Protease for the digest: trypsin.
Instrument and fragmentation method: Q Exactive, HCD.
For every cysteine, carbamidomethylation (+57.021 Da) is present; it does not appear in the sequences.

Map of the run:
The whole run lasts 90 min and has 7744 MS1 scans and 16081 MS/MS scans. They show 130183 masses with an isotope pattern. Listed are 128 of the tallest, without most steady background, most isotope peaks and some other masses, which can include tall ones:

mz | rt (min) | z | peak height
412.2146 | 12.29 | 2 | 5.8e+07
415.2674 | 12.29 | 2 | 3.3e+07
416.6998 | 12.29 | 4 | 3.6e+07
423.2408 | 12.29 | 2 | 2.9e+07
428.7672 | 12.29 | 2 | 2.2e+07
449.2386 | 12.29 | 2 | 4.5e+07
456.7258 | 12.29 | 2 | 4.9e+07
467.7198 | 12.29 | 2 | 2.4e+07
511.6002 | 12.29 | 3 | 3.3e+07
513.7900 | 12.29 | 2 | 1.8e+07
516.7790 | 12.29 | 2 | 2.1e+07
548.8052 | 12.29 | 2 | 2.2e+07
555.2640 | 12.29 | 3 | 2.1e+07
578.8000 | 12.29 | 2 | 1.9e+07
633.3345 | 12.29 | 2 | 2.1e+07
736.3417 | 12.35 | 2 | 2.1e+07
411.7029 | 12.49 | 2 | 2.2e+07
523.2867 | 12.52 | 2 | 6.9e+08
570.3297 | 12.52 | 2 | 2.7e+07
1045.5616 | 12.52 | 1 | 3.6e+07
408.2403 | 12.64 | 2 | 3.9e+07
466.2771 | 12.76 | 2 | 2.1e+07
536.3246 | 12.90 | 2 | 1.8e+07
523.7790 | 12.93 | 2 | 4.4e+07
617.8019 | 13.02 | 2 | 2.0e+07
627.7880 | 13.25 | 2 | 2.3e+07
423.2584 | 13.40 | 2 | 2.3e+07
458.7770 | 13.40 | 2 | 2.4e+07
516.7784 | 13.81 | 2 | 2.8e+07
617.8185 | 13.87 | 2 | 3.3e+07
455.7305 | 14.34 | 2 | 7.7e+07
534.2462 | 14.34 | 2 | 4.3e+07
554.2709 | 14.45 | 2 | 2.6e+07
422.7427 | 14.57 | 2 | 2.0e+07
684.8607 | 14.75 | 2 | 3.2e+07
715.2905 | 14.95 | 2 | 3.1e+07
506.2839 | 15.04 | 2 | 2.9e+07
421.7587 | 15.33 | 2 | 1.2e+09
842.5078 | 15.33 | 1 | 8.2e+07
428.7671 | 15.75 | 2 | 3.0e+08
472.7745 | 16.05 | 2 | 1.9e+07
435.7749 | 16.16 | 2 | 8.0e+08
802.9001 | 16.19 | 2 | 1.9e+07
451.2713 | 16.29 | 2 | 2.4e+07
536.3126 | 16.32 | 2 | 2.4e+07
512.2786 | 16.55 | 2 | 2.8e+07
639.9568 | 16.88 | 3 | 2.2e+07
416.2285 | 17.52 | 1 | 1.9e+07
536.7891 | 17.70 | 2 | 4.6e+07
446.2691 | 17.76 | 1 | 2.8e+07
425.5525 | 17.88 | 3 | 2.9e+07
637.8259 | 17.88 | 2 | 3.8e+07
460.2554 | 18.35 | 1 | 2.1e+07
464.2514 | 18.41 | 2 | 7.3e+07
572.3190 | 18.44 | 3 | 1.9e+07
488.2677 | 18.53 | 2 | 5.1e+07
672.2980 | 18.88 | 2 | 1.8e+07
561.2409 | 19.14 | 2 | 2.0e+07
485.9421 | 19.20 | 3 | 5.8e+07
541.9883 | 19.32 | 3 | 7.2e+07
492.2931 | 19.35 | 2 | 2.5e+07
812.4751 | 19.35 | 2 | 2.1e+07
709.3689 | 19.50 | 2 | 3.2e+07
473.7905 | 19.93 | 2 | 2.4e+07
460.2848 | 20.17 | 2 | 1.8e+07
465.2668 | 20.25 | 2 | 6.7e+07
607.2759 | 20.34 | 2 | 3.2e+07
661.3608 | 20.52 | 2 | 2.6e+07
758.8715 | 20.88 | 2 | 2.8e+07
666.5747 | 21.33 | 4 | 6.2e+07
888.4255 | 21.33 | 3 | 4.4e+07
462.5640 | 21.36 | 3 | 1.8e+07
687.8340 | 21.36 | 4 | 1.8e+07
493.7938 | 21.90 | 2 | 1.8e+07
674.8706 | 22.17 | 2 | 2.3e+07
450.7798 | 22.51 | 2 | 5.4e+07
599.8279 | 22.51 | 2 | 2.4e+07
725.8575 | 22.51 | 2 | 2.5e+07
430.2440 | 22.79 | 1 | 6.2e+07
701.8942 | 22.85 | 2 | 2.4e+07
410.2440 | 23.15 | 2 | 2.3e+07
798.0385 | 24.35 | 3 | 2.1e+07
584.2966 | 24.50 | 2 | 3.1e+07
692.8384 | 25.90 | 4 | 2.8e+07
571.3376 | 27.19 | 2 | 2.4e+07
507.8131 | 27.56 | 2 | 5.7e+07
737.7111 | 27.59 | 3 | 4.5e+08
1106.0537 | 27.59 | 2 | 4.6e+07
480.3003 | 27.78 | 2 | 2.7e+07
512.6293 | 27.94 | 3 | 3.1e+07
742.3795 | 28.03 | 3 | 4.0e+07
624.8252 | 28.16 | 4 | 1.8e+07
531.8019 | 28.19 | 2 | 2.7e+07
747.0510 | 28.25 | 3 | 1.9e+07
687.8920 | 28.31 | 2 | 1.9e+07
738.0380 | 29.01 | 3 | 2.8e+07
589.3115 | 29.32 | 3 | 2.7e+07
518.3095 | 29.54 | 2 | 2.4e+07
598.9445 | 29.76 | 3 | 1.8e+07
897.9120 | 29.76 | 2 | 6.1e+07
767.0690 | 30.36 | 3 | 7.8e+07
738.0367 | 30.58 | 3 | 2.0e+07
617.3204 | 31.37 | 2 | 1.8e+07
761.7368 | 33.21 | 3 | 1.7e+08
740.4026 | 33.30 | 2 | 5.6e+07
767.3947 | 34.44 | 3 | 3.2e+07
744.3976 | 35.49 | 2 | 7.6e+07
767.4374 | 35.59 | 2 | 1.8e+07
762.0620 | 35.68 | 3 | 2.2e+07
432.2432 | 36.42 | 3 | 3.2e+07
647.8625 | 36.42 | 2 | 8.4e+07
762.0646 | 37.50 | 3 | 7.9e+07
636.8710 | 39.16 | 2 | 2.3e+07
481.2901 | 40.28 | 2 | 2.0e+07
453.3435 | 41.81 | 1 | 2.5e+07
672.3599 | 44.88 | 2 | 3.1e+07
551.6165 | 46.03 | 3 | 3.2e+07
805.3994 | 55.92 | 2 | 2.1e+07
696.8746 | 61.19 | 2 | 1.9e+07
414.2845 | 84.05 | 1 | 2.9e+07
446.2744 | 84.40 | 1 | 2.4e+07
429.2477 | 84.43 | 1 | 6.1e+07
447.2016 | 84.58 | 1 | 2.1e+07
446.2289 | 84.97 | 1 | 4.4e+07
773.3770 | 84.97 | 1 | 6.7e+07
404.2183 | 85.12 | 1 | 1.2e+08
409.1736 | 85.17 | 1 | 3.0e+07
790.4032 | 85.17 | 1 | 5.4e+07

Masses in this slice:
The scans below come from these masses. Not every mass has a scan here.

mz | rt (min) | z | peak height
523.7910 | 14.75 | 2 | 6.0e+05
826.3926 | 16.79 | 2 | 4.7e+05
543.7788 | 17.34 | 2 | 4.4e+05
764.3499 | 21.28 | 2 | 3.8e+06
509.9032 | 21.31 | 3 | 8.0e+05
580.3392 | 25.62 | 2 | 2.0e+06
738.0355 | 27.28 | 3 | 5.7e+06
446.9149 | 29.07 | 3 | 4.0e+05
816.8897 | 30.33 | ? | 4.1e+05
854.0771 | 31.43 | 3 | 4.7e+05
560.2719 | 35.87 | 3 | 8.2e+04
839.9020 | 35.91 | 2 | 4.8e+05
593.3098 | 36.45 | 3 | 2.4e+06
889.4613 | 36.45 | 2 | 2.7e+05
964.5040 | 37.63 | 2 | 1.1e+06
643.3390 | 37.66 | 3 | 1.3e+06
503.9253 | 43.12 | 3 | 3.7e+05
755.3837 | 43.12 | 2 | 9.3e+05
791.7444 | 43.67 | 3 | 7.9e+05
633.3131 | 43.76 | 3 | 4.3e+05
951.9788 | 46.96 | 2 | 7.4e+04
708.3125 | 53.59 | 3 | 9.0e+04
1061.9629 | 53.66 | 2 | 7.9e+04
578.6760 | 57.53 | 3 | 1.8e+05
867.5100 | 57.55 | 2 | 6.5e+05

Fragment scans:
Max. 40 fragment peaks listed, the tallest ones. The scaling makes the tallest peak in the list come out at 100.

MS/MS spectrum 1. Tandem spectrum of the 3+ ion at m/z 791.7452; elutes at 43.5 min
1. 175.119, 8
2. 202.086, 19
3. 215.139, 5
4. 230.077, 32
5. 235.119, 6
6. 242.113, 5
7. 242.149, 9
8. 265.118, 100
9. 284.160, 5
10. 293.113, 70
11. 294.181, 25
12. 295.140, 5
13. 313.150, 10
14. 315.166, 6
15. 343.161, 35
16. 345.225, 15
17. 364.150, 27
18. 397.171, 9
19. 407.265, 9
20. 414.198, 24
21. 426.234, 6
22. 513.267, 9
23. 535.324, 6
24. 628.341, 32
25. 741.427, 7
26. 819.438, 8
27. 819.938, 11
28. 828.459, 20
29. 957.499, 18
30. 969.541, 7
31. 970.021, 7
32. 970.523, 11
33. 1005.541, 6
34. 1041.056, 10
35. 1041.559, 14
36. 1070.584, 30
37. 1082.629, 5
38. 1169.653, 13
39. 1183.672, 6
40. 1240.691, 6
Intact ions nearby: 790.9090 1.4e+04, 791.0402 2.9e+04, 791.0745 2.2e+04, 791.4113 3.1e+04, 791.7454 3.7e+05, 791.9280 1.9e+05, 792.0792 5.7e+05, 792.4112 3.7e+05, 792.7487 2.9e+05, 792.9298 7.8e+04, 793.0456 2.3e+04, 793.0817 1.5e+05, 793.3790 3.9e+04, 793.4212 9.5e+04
Peaks accounted for: 294.181 = y2; 407.265 = y3; 535.324 = y4; 969.541 = y8; 1082.629 = y9; 1183.672 = y10; 819.438 = y14++; 970.021 = y17++; 1005.541 = y18++; 1041.056 = y19++; 293.113 = b2; 364.150 = b3; 265.118 = a2; 215.139 = int TI; 235.119 = int PH; 242.149 = int IQ; 819.938 = y14++ M+1; 970.523 = y17++ M+1; 1041.559 = y19++ M+1
Leading candidate: YEAASTIYGPHTLSAYIQLFK
Estimated probability: 99%
Likely also present: DNLAVLESLPADVAR (2+, m/z 791.93): 175.119 = y1; 230.077 = b2; 343.161 = b3; 345.225 = y3; 414.198 = b4; 513.267 = b5; 628.341 = y6; 741.427 = y7; 828.459 = y8; 957.499 = y9; 1070.584 = y10; 1169.653 = y11; 1240.691 = y12

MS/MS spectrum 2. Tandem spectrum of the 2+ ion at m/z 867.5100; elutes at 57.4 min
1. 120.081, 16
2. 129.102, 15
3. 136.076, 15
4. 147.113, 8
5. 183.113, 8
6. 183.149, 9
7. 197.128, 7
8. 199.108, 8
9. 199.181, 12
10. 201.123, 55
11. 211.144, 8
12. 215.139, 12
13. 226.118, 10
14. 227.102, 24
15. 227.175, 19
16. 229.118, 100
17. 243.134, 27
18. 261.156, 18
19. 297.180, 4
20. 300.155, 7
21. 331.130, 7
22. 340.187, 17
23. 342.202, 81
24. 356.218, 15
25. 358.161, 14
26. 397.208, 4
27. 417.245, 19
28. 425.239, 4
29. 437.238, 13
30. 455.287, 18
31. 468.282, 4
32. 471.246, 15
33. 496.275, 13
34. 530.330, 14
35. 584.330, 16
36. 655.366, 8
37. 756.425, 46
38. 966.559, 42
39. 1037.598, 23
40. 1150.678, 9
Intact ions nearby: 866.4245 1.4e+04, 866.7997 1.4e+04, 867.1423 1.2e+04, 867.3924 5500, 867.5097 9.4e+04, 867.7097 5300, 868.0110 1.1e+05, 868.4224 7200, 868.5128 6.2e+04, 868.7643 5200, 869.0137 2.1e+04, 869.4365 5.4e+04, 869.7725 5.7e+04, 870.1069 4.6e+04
Peaks accounted for: 147.113 = y1; 261.156 = y2; 417.245 = y4; 530.330 = y5; 756.425 = y7; 966.559 = y9; 1037.598 = y10; 1150.678 = y11; 229.118 = b2; 342.202 = b3; 455.287 = b4; 584.330 = b5; 129.102 = y1-H2O; 201.123 = a2; 183.149 = int PI-CO; 199.108 = int PE-CO; 199.181 = int LL-CO; 211.144 = int PI; 215.139 = int IE-CO; 227.102 = int PE; 227.175 = int LL; 243.134 = int IE; 300.155 = int EIG; 340.187 = int IPE; 356.218 = int LIE; 397.208 = int PEIG; 437.238 = int PIPE; 496.275 = int PEIGV
Leading candidate: DLLIEIAPIPEIGVNK
Estimated probability: 50%
Alternative assignments: DLLIEIAPLPEIGVNK (50%)

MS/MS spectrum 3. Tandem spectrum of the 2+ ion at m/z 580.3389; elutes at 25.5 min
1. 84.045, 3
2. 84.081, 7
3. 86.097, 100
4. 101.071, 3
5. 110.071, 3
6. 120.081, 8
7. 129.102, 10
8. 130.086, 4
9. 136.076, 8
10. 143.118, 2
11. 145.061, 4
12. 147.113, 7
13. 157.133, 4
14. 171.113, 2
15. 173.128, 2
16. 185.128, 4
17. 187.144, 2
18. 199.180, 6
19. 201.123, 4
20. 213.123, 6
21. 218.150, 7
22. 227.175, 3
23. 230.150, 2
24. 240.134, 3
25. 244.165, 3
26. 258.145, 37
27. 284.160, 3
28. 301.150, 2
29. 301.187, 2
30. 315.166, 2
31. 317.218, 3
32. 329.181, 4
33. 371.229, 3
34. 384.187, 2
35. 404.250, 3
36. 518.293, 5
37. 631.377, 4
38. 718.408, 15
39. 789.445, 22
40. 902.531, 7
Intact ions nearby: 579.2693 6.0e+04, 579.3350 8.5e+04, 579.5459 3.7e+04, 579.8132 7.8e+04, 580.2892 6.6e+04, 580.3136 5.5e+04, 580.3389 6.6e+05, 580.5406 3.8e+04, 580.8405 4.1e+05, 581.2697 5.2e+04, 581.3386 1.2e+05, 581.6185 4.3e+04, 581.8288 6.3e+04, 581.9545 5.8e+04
Peaks accounted for: 147.113 = y1; 218.150 = y2; 317.218 = y3; 404.250 = y4; 518.293 = y5; 631.377 = y6; 718.408 = y7; 789.445 = y8; 902.531 = y9; 145.061 = b2; 258.145 = b3; 371.229 = b4; 129.102 = y1-H2O; 130.086 = y1-NH3; 201.123 = y2-NH3; 240.134 = b3-H2O; 230.150 = a3; 143.118 = int GL-CO; 157.133 = int LA-CO; 171.113 = int GL; 185.128 = int LA; 199.180 = int LL-CO; 227.175 = int LL; 301.150 = int NSV; 315.166 = int SLN; 84.081 = imm. K-NH3; 86.097 = imm. L/I
Leading candidate: SGLLASLNSVAK
Estimated probability: 99%

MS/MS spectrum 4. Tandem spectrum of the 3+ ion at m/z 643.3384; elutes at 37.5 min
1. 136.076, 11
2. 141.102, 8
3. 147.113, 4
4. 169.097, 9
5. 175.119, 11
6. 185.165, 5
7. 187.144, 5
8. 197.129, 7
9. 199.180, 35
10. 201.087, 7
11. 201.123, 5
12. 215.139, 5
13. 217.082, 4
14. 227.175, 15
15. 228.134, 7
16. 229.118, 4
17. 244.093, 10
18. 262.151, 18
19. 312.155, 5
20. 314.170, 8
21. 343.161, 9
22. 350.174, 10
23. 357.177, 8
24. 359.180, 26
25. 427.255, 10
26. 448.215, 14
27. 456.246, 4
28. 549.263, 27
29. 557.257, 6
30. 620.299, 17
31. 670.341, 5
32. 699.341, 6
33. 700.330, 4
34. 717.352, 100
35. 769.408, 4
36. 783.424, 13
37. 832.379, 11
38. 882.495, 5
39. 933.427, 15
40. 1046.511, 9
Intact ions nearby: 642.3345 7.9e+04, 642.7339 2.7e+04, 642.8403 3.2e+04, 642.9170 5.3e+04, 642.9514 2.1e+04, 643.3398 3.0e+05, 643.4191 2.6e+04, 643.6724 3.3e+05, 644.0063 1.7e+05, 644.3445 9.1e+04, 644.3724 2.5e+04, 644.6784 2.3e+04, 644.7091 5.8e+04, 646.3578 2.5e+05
Peaks accounted for: 175.119 = y1; 262.151 = y2; 448.215 = y4; 549.263 = y5; 620.299 = y6; 717.352 = y7; 359.180 = y7++; 832.379 = y8; 933.427 = y9; 1046.511 = y10; 227.175 = b2; 427.255 = b4; 783.424 = b7; 882.495 = b8; 699.341 = y7-H2O; 700.330 = y7-NH3; 350.174 = y7-H2O++; 199.180 = a2; 141.102 = int PA-CO; 169.097 = int PA; 187.144 = int LT-CO; 197.129 = int LT-H2O; 201.087 = int AE; 201.123 = int EV-CO; 215.139 = int LT; 217.082 = int TD; 228.134 = int LN; 229.118 = int EV; 244.093 = int NE; 314.170 = int IAE; 343.161 = int NEV; 357.177 = int ELN; 456.246 = int LNEV
Leading candidate: LIAELNEVLTDPATGESR
Estimated probability: 99%

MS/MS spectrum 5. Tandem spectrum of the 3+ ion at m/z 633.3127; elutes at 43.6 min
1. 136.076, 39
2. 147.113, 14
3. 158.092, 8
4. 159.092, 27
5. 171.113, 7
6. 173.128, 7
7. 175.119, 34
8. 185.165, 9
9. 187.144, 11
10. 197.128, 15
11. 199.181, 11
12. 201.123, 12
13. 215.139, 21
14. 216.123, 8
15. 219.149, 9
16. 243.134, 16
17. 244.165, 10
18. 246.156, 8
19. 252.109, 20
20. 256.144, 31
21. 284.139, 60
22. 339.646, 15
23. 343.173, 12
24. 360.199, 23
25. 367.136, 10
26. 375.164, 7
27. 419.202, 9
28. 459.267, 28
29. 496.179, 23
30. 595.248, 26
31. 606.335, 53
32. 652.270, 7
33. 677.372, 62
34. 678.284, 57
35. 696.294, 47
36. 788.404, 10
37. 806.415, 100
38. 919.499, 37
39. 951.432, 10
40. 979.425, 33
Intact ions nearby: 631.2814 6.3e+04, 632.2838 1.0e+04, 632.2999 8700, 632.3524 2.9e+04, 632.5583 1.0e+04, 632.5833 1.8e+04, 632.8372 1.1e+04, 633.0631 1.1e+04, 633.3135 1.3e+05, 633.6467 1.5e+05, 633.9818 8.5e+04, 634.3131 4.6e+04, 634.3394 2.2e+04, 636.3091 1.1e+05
Peaks accounted for: 175.119 = y1; 246.156 = y2; 360.199 = y3; 459.267 = y4; 606.335 = y5; 677.372 = y6; 806.415 = y7; 919.499 = y8; 252.109 = b2; 367.136 = b3; 496.179 = b4; 595.248 = b5; 696.294 = b6; 979.425 = b8; 158.092 = y1-NH3; 343.173 = y3-NH3; 788.404 = y7-H2O; 678.284 = b6-H2O; 339.646 = b6-H2O++; 951.432 = a8; 173.128 = int VT-CO; 201.123 = int VT; 215.139 = int IE-CO; 243.134 = int IE; 256.144 = int PW-CO; 284.139 = int PW; 159.092 = imm. W
Leading candidate: HNDEVTPWIEAFVNAR
Estimated probability: 99%

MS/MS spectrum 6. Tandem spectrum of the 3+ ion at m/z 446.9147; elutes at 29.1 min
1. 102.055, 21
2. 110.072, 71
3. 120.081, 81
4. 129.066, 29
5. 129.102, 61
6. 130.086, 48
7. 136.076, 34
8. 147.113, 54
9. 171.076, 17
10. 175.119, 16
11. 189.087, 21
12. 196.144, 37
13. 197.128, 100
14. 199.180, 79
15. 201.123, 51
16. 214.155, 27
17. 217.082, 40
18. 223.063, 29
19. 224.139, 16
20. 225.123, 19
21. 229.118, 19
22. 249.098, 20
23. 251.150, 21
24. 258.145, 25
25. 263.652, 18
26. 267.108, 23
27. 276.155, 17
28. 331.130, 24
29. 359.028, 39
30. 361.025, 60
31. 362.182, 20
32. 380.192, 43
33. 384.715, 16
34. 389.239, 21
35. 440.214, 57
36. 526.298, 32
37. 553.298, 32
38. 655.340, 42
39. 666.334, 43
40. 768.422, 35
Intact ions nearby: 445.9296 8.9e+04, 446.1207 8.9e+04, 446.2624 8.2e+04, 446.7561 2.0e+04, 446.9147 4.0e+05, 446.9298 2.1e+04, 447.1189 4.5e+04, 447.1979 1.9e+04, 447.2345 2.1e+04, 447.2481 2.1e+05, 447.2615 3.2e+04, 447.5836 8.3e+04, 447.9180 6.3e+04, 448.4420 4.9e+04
Peaks accounted for: 147.113 = y1; 276.155 = y2; 389.239 = y3; 526.298 = y4; 263.652 = y4++; 655.340 = y5; 768.422 = y6; 384.715 = y6++; 129.102 = y1-H2O; 130.086 = y1-NH3; 258.145 = y2-H2O; 224.139 = b2-H2O; 225.123 = b2-NH3; 440.214 = b4-H2O; 553.298 = b5-H2O; 214.155 = a2; 362.182 = int LEH-H2O; 380.192 = int LEH; 102.055 = imm. E; 110.072 = imm. H
Leading candidate: QLTDLLEHIEK
Estimated probability: 99%

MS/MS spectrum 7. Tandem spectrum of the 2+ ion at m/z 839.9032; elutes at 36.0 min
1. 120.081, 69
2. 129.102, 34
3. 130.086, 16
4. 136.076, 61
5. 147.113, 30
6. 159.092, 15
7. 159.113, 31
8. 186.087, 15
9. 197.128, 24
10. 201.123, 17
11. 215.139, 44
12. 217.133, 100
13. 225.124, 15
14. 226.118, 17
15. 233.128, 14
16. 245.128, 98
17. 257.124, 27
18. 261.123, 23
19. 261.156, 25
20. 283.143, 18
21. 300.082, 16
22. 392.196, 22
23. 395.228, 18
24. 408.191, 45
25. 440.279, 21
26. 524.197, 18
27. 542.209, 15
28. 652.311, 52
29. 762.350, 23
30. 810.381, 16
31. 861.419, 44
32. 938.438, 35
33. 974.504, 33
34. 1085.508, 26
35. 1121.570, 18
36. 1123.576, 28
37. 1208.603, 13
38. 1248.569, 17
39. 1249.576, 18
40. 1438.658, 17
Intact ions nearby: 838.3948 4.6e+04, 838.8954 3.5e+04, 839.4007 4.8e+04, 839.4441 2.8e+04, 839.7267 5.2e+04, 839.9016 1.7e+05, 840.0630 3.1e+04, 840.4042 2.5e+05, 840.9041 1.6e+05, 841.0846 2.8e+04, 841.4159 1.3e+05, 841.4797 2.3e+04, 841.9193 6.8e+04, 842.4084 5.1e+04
Peaks accounted for: 147.113 = y1; 261.156 = y2; 392.196 = y3; 652.311 = y5; 810.381 = y7; 938.438 = y9; 1085.508 = y10; 1248.569 = y11; 129.102 = y1-H2O; 130.086 = y1-NH3; 159.113 = a2; 408.191 = int PFY; 120.081 = imm. F; 136.076 = imm. Y; 1249.576 = y11 M+1
Leading candidate: SVPFYFGASAPYMNK
Estimated probability: 99%

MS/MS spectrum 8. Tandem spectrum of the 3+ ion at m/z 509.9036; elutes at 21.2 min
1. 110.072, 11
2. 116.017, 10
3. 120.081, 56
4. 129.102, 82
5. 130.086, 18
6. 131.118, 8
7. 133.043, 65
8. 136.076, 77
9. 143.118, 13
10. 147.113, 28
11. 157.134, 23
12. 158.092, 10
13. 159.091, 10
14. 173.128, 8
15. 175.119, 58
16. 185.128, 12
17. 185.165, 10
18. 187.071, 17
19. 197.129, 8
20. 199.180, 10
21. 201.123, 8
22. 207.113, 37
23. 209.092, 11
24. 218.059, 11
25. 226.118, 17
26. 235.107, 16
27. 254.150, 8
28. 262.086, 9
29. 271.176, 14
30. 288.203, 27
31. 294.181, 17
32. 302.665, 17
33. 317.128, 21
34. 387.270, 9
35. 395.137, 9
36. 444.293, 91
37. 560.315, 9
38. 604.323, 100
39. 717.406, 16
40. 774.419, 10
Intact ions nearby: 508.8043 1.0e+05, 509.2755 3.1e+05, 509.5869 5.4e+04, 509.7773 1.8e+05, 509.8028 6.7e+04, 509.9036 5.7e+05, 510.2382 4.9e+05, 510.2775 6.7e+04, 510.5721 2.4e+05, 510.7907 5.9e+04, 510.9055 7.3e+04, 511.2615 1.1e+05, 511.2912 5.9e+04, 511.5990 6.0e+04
Peaks accounted for: 175.119 = y1; 288.203 = y2; 387.270 = y3; 444.293 = y4; 604.323 = y5; 302.665 = y5++; 717.406 = y6; 235.107 = b2; 395.137 = b3; 158.092 = y1-NH3; 271.176 = y2-NH3; 207.113 = a2; 187.071 = int EG; 218.059 = int CG; 262.086 = int CT; 317.128 = int CGV; 133.043 = imm. C(cam); 136.076 = imm. Y
Leading candidate: AYCTEGEICGVLR
Estimated probability: 99%

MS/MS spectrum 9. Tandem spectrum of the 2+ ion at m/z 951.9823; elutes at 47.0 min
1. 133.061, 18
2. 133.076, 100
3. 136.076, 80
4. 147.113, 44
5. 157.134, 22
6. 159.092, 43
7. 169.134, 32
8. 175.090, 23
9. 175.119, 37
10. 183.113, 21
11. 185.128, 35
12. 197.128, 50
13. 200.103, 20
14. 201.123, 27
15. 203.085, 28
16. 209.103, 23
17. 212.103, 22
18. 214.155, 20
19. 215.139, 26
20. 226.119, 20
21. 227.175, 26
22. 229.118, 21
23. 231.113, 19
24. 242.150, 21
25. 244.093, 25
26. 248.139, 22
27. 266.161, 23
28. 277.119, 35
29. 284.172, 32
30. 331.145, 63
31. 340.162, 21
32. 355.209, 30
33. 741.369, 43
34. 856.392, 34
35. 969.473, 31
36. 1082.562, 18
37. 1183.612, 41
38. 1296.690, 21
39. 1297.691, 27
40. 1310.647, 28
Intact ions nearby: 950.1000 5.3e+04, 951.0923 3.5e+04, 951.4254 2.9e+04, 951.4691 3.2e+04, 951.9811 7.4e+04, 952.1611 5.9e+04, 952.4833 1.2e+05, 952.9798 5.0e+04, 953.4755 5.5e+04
Peaks accounted for: 147.113 = y1; 284.172 = y2; 355.209 = y3; 741.369 = y6; 856.392 = y7; 969.473 = y8; 1082.562 = y9; 1183.612 = y10; 1296.690 = y11; 203.085 = b2; 331.145 = b3; 266.161 = y2-H2O; 175.090 = a2; 159.092 = imm. W; 1297.691 = y11 M+1
Leading candidate: MAQFELTLLDWAEAHK
Estimated probability: 90%

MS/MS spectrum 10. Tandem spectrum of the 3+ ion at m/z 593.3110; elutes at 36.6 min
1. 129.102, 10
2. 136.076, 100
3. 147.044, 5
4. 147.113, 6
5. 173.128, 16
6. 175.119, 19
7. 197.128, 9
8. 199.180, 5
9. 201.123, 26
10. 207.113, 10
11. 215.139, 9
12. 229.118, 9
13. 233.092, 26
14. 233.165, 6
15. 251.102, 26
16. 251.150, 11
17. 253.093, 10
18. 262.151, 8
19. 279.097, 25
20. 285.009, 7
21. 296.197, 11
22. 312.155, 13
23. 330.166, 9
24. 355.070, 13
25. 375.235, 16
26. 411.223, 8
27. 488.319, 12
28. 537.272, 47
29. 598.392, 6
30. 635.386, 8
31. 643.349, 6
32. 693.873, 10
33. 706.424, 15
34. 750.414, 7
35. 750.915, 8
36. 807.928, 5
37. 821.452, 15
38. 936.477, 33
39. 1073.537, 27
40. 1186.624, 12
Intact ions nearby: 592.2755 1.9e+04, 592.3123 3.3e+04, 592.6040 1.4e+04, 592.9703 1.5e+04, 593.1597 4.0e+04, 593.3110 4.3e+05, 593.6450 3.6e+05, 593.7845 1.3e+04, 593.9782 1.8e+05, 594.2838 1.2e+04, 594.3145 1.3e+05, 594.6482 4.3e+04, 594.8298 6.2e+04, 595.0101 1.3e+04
Peaks accounted for: 175.119 = y1; 262.151 = y2; 375.235 = y3; 488.319 = y4; 635.386 = y5; 706.424 = y6; 821.452 = y7; 936.477 = y8; 1073.537 = y9; 537.272 = y9++; 1186.624 = y10; 643.349 = y11++; 693.873 = y12++; 750.414 = y13++; 807.928 = y14++; 279.097 = b2; 251.102 = a2; 173.128 = int TV-CO; 197.128 = int IT-H2O; 201.123 = int TV; 215.139 = int IT; 229.118 = int DI; 251.150 = int LH; 253.093 = int HD; 312.155 = int DIT-H2O; 330.166 = int DIT; 136.076 = imm. Y; 750.915 = y13++ M+1
Leading candidate: YDITVLHDDAFIISR
Estimated probability: 99%

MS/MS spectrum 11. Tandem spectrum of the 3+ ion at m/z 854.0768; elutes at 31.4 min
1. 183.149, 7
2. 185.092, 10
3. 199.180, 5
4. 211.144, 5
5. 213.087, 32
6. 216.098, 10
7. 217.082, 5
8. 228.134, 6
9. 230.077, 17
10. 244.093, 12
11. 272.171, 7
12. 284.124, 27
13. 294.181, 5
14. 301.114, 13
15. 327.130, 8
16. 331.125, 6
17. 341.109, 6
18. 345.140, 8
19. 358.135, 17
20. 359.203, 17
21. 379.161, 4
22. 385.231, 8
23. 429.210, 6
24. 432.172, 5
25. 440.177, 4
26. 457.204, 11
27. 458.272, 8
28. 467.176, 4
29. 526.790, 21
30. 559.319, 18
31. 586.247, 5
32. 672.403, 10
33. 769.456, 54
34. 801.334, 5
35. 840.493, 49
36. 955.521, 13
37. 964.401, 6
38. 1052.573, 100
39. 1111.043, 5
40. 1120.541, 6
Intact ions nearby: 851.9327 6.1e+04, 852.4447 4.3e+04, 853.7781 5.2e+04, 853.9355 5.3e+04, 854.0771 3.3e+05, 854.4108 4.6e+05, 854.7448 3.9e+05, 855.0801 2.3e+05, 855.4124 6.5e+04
Peaks accounted for: 272.171 = y2; 359.203 = y3; 458.272 = y4; 559.319 = y5; 672.403 = y6; 769.456 = y7; 385.231 = y7++; 840.493 = y8; 955.521 = y9; 1052.573 = y10; 526.790 = y10++; 230.077 = b2; 301.114 = b3; 358.135 = b4; 457.204 = b5; 586.247 = b6; 801.334 = b8; 964.401 = b9; 341.109 = b4-NH3; 440.177 = b5-NH3; 429.210 = a5; 183.149 = int LP-CO; 185.092 = int SP; 211.144 = int LP; 213.087 = int PD; 216.098 = int SQ; 217.082 = int ES; 228.134 = int AGV; 244.093 = int DQ; 284.124 = int PDA; 327.130 = int ESQ-H2O; 345.140 = int ESQ; 379.161 = int SQY; 432.172 = int STDQ; 467.176 = int YSTD
Leading candidate: NDAGVESQYSTDQLPDAPLTVSPR
Estimated probability: 99%

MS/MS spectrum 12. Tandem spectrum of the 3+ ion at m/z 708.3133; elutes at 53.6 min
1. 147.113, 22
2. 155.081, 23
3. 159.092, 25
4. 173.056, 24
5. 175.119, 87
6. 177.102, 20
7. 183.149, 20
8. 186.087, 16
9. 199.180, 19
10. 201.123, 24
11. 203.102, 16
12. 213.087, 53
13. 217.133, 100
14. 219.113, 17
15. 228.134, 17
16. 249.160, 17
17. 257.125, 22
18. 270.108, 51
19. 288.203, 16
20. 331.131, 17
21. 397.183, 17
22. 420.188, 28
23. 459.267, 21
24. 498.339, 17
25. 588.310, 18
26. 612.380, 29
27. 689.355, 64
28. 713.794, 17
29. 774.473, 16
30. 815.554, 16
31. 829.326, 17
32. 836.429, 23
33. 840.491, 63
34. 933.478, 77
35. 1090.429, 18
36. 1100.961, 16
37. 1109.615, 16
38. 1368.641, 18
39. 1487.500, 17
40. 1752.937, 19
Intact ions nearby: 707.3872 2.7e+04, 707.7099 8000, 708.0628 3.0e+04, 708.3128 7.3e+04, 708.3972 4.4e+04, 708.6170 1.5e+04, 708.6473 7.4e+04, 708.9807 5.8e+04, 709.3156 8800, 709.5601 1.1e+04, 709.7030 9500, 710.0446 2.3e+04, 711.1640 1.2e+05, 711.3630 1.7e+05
Peaks accounted for: 175.119 = y1; 288.203 = y2; 459.267 = y4; 588.310 = y5; 689.355 = y6; 836.429 = y7; 933.478 = y8; 173.056 = b2; 270.108 = int GPD
Leading candidate: DGAYYM(ox)GFGPDPFTEGNLR
Estimated probability: 90%

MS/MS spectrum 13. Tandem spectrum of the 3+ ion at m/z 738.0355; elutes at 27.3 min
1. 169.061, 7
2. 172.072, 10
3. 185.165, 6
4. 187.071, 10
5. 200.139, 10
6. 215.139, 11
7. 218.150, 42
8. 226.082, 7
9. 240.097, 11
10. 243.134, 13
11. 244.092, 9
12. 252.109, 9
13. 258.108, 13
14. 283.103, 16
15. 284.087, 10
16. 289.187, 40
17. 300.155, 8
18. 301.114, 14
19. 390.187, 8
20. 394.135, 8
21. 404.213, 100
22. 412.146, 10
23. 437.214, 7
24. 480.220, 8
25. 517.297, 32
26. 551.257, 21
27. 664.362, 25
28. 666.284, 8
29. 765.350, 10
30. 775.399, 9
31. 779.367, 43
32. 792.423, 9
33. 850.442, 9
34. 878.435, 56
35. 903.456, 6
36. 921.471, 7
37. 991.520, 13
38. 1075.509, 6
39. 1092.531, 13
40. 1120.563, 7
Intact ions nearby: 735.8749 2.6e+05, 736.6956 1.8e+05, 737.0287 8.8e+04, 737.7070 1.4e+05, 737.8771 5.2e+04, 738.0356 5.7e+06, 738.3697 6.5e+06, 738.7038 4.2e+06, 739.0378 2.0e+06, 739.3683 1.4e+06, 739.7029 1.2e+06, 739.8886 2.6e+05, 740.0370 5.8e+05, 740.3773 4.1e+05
Peaks accounted for: no assignments
Leading candidate: unidentified

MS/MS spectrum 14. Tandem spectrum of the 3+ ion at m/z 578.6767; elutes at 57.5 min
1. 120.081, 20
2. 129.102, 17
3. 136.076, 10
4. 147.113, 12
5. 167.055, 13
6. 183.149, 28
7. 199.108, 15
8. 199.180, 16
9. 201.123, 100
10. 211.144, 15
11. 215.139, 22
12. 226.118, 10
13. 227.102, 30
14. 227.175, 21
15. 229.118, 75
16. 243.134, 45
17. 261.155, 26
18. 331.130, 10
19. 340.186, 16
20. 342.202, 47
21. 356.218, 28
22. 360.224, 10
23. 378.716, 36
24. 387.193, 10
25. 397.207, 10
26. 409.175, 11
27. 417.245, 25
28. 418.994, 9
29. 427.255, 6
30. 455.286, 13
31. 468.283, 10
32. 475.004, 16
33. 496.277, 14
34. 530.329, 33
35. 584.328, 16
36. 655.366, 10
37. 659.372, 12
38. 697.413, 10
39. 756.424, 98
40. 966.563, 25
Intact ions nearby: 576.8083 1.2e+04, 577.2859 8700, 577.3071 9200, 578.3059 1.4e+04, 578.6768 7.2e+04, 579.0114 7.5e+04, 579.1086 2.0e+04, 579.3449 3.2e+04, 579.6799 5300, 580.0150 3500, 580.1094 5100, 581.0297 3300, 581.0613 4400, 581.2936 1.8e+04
Peaks accounted for: 147.113 = y1; 261.155 = y2; 360.224 = y3; 417.245 = y4; 530.329 = y5; 659.372 = y6; 756.424 = y7; 378.716 = y7++; 966.563 = y9; 229.118 = b2; 342.202 = b3; 455.286 = b4; 584.328 = b5; 697.413 = b6; 129.102 = y1-H2O; 201.123 = a2; 183.149 = int PI-CO; 199.108 = int PE-CO; 199.180 = int LL-CO; 211.144 = int PI; 215.139 = int IE-CO; 227.102 = int PE; 227.175 = int LL; 243.134 = int IE; 340.186 = int IPE; 356.218 = int LIE; 397.207 = int PEIG; 427.255 = int IEIA; 496.277 = int PEIGV
Leading candidate: DLLIEIAPIPEIGVNK
Estimated probability: 50%
Alternative assignments: DLLIEIAPLPEIGVNK (50%)

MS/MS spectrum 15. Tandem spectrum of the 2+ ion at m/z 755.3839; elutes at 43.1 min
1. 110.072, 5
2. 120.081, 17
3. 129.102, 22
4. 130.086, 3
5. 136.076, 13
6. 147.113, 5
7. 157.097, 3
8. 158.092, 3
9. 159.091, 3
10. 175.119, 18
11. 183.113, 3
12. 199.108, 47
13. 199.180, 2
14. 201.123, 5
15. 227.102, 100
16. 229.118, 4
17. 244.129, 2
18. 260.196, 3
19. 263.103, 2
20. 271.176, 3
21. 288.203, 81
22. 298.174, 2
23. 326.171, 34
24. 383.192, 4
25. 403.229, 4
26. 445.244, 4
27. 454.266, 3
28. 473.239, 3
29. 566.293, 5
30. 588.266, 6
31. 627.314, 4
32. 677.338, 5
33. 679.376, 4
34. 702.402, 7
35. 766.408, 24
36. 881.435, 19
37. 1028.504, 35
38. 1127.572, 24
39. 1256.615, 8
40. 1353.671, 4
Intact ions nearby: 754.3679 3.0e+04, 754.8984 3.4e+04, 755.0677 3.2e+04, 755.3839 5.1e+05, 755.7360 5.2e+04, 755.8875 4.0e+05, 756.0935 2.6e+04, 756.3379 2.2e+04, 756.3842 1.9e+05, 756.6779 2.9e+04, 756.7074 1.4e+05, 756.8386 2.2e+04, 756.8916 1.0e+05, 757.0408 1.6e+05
Peaks accounted for: 175.119 = y1; 288.203 = y2; 403.229 = y3; 566.293 = y4; 679.376 = y5; 766.408 = y6; 881.435 = y7; 1028.504 = y8; 1127.572 = y9; 1256.615 = y10; 1353.671 = y11; 677.338 = y11++; 157.097 = b2; 383.192 = b4; 158.092 = y1-NH3; 271.176 = y2-NH3; 129.102 = a2; 183.113 = int SI-H2O; 199.108 = int PE-CO; 201.123 = int SI; 227.102 = int PE; 229.118 = int EV; 263.103 = int FD; 326.171 = int VPE; 473.239 = int PEVF; 588.266 = int PEVFD; 120.081 = imm. F; 136.076 = imm. Y
Leading candidate: GVPEVFDSIYDIR
Estimated probability: 99%

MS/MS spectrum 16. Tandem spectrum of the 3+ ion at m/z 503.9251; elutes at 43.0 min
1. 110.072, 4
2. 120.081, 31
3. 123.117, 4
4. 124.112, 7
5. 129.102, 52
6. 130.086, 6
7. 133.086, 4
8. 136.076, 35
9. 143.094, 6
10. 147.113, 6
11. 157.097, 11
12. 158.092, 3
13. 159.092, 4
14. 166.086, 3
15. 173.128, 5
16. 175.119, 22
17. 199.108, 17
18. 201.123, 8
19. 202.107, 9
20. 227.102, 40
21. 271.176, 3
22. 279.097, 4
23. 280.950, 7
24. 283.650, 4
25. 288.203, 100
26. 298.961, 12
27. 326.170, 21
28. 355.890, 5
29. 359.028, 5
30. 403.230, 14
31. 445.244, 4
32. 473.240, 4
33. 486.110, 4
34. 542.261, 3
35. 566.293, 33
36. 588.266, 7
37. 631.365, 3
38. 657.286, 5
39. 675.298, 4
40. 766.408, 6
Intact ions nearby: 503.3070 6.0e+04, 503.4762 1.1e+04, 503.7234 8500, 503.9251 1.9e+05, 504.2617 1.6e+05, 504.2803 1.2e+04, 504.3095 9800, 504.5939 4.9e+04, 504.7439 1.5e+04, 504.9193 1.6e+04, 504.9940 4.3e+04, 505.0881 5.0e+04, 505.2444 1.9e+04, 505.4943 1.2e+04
Same neutral mass as scan 15, in a different charge state and at about the same time. The peaks in common include scan 15's b2, y1, y2, y3, y4 and y6.
Peaks accounted for: 175.119 = y1; 288.203 = y2; 403.230 = y3; 566.293 = y4; 283.650 = y4++; 766.408 = y6; 157.097 = b2; 158.092 = y1-NH3; 271.176 = y2-NH3; 129.102 = a2; 173.128 = int SI-CO; 199.108 = int PE-CO; 201.123 = int SI; 227.102 = int PE; 279.097 = int YD; 326.170 = int VPE; 473.240 = int PEVF; 588.266 = int PEVFD; 675.298 = int PEVFDS; 120.081 = imm. F; 136.076 = imm. Y
Leading candidate: GVPEVFDSIYDIR
Estimated probability: 99%

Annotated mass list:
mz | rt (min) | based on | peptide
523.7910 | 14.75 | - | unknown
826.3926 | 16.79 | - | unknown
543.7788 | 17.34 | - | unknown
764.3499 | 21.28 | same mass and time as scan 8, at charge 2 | AYCTEGEICGVLR
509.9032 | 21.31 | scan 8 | AYCTEGEICGVLR
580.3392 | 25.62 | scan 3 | SGLLASLNSVAK
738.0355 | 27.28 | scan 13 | unknown
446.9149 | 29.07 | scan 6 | QLTDLLEHIEK
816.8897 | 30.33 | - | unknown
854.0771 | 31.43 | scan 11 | NDAGVESQYSTDQLPDAPLTVSPR
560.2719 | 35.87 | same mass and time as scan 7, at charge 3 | SVPFYFGASAPYMNK
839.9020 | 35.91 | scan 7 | SVPFYFGASAPYMNK
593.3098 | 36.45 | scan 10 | YDITVLHDDAFIISR
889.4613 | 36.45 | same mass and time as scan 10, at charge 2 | YDITVLHDDAFIISR
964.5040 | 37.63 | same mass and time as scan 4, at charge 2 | LIAELNEVLTDPATGESR
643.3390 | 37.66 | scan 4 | LIAELNEVLTDPATGESR
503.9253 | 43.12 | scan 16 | GVPEVFDSIYDIR
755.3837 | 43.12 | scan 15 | GVPEVFDSIYDIR
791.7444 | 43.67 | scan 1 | YEAASTIYGPHTLSAYIQLFK
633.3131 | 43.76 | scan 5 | HNDEVTPWIEAFVNAR
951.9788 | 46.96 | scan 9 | MAQFELTLLDWAEAHK
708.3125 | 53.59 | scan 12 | DGAYYM(ox)GFGPDPFTEGNLR
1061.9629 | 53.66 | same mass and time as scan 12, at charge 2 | DGAYYM(ox)GFGPDPFTEGNLR
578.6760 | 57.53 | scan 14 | DLLIEIAPIPEIGVNK (I or L uncertain)
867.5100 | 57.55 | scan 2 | DLLIEIAPIPEIGVNK (I or L uncertain)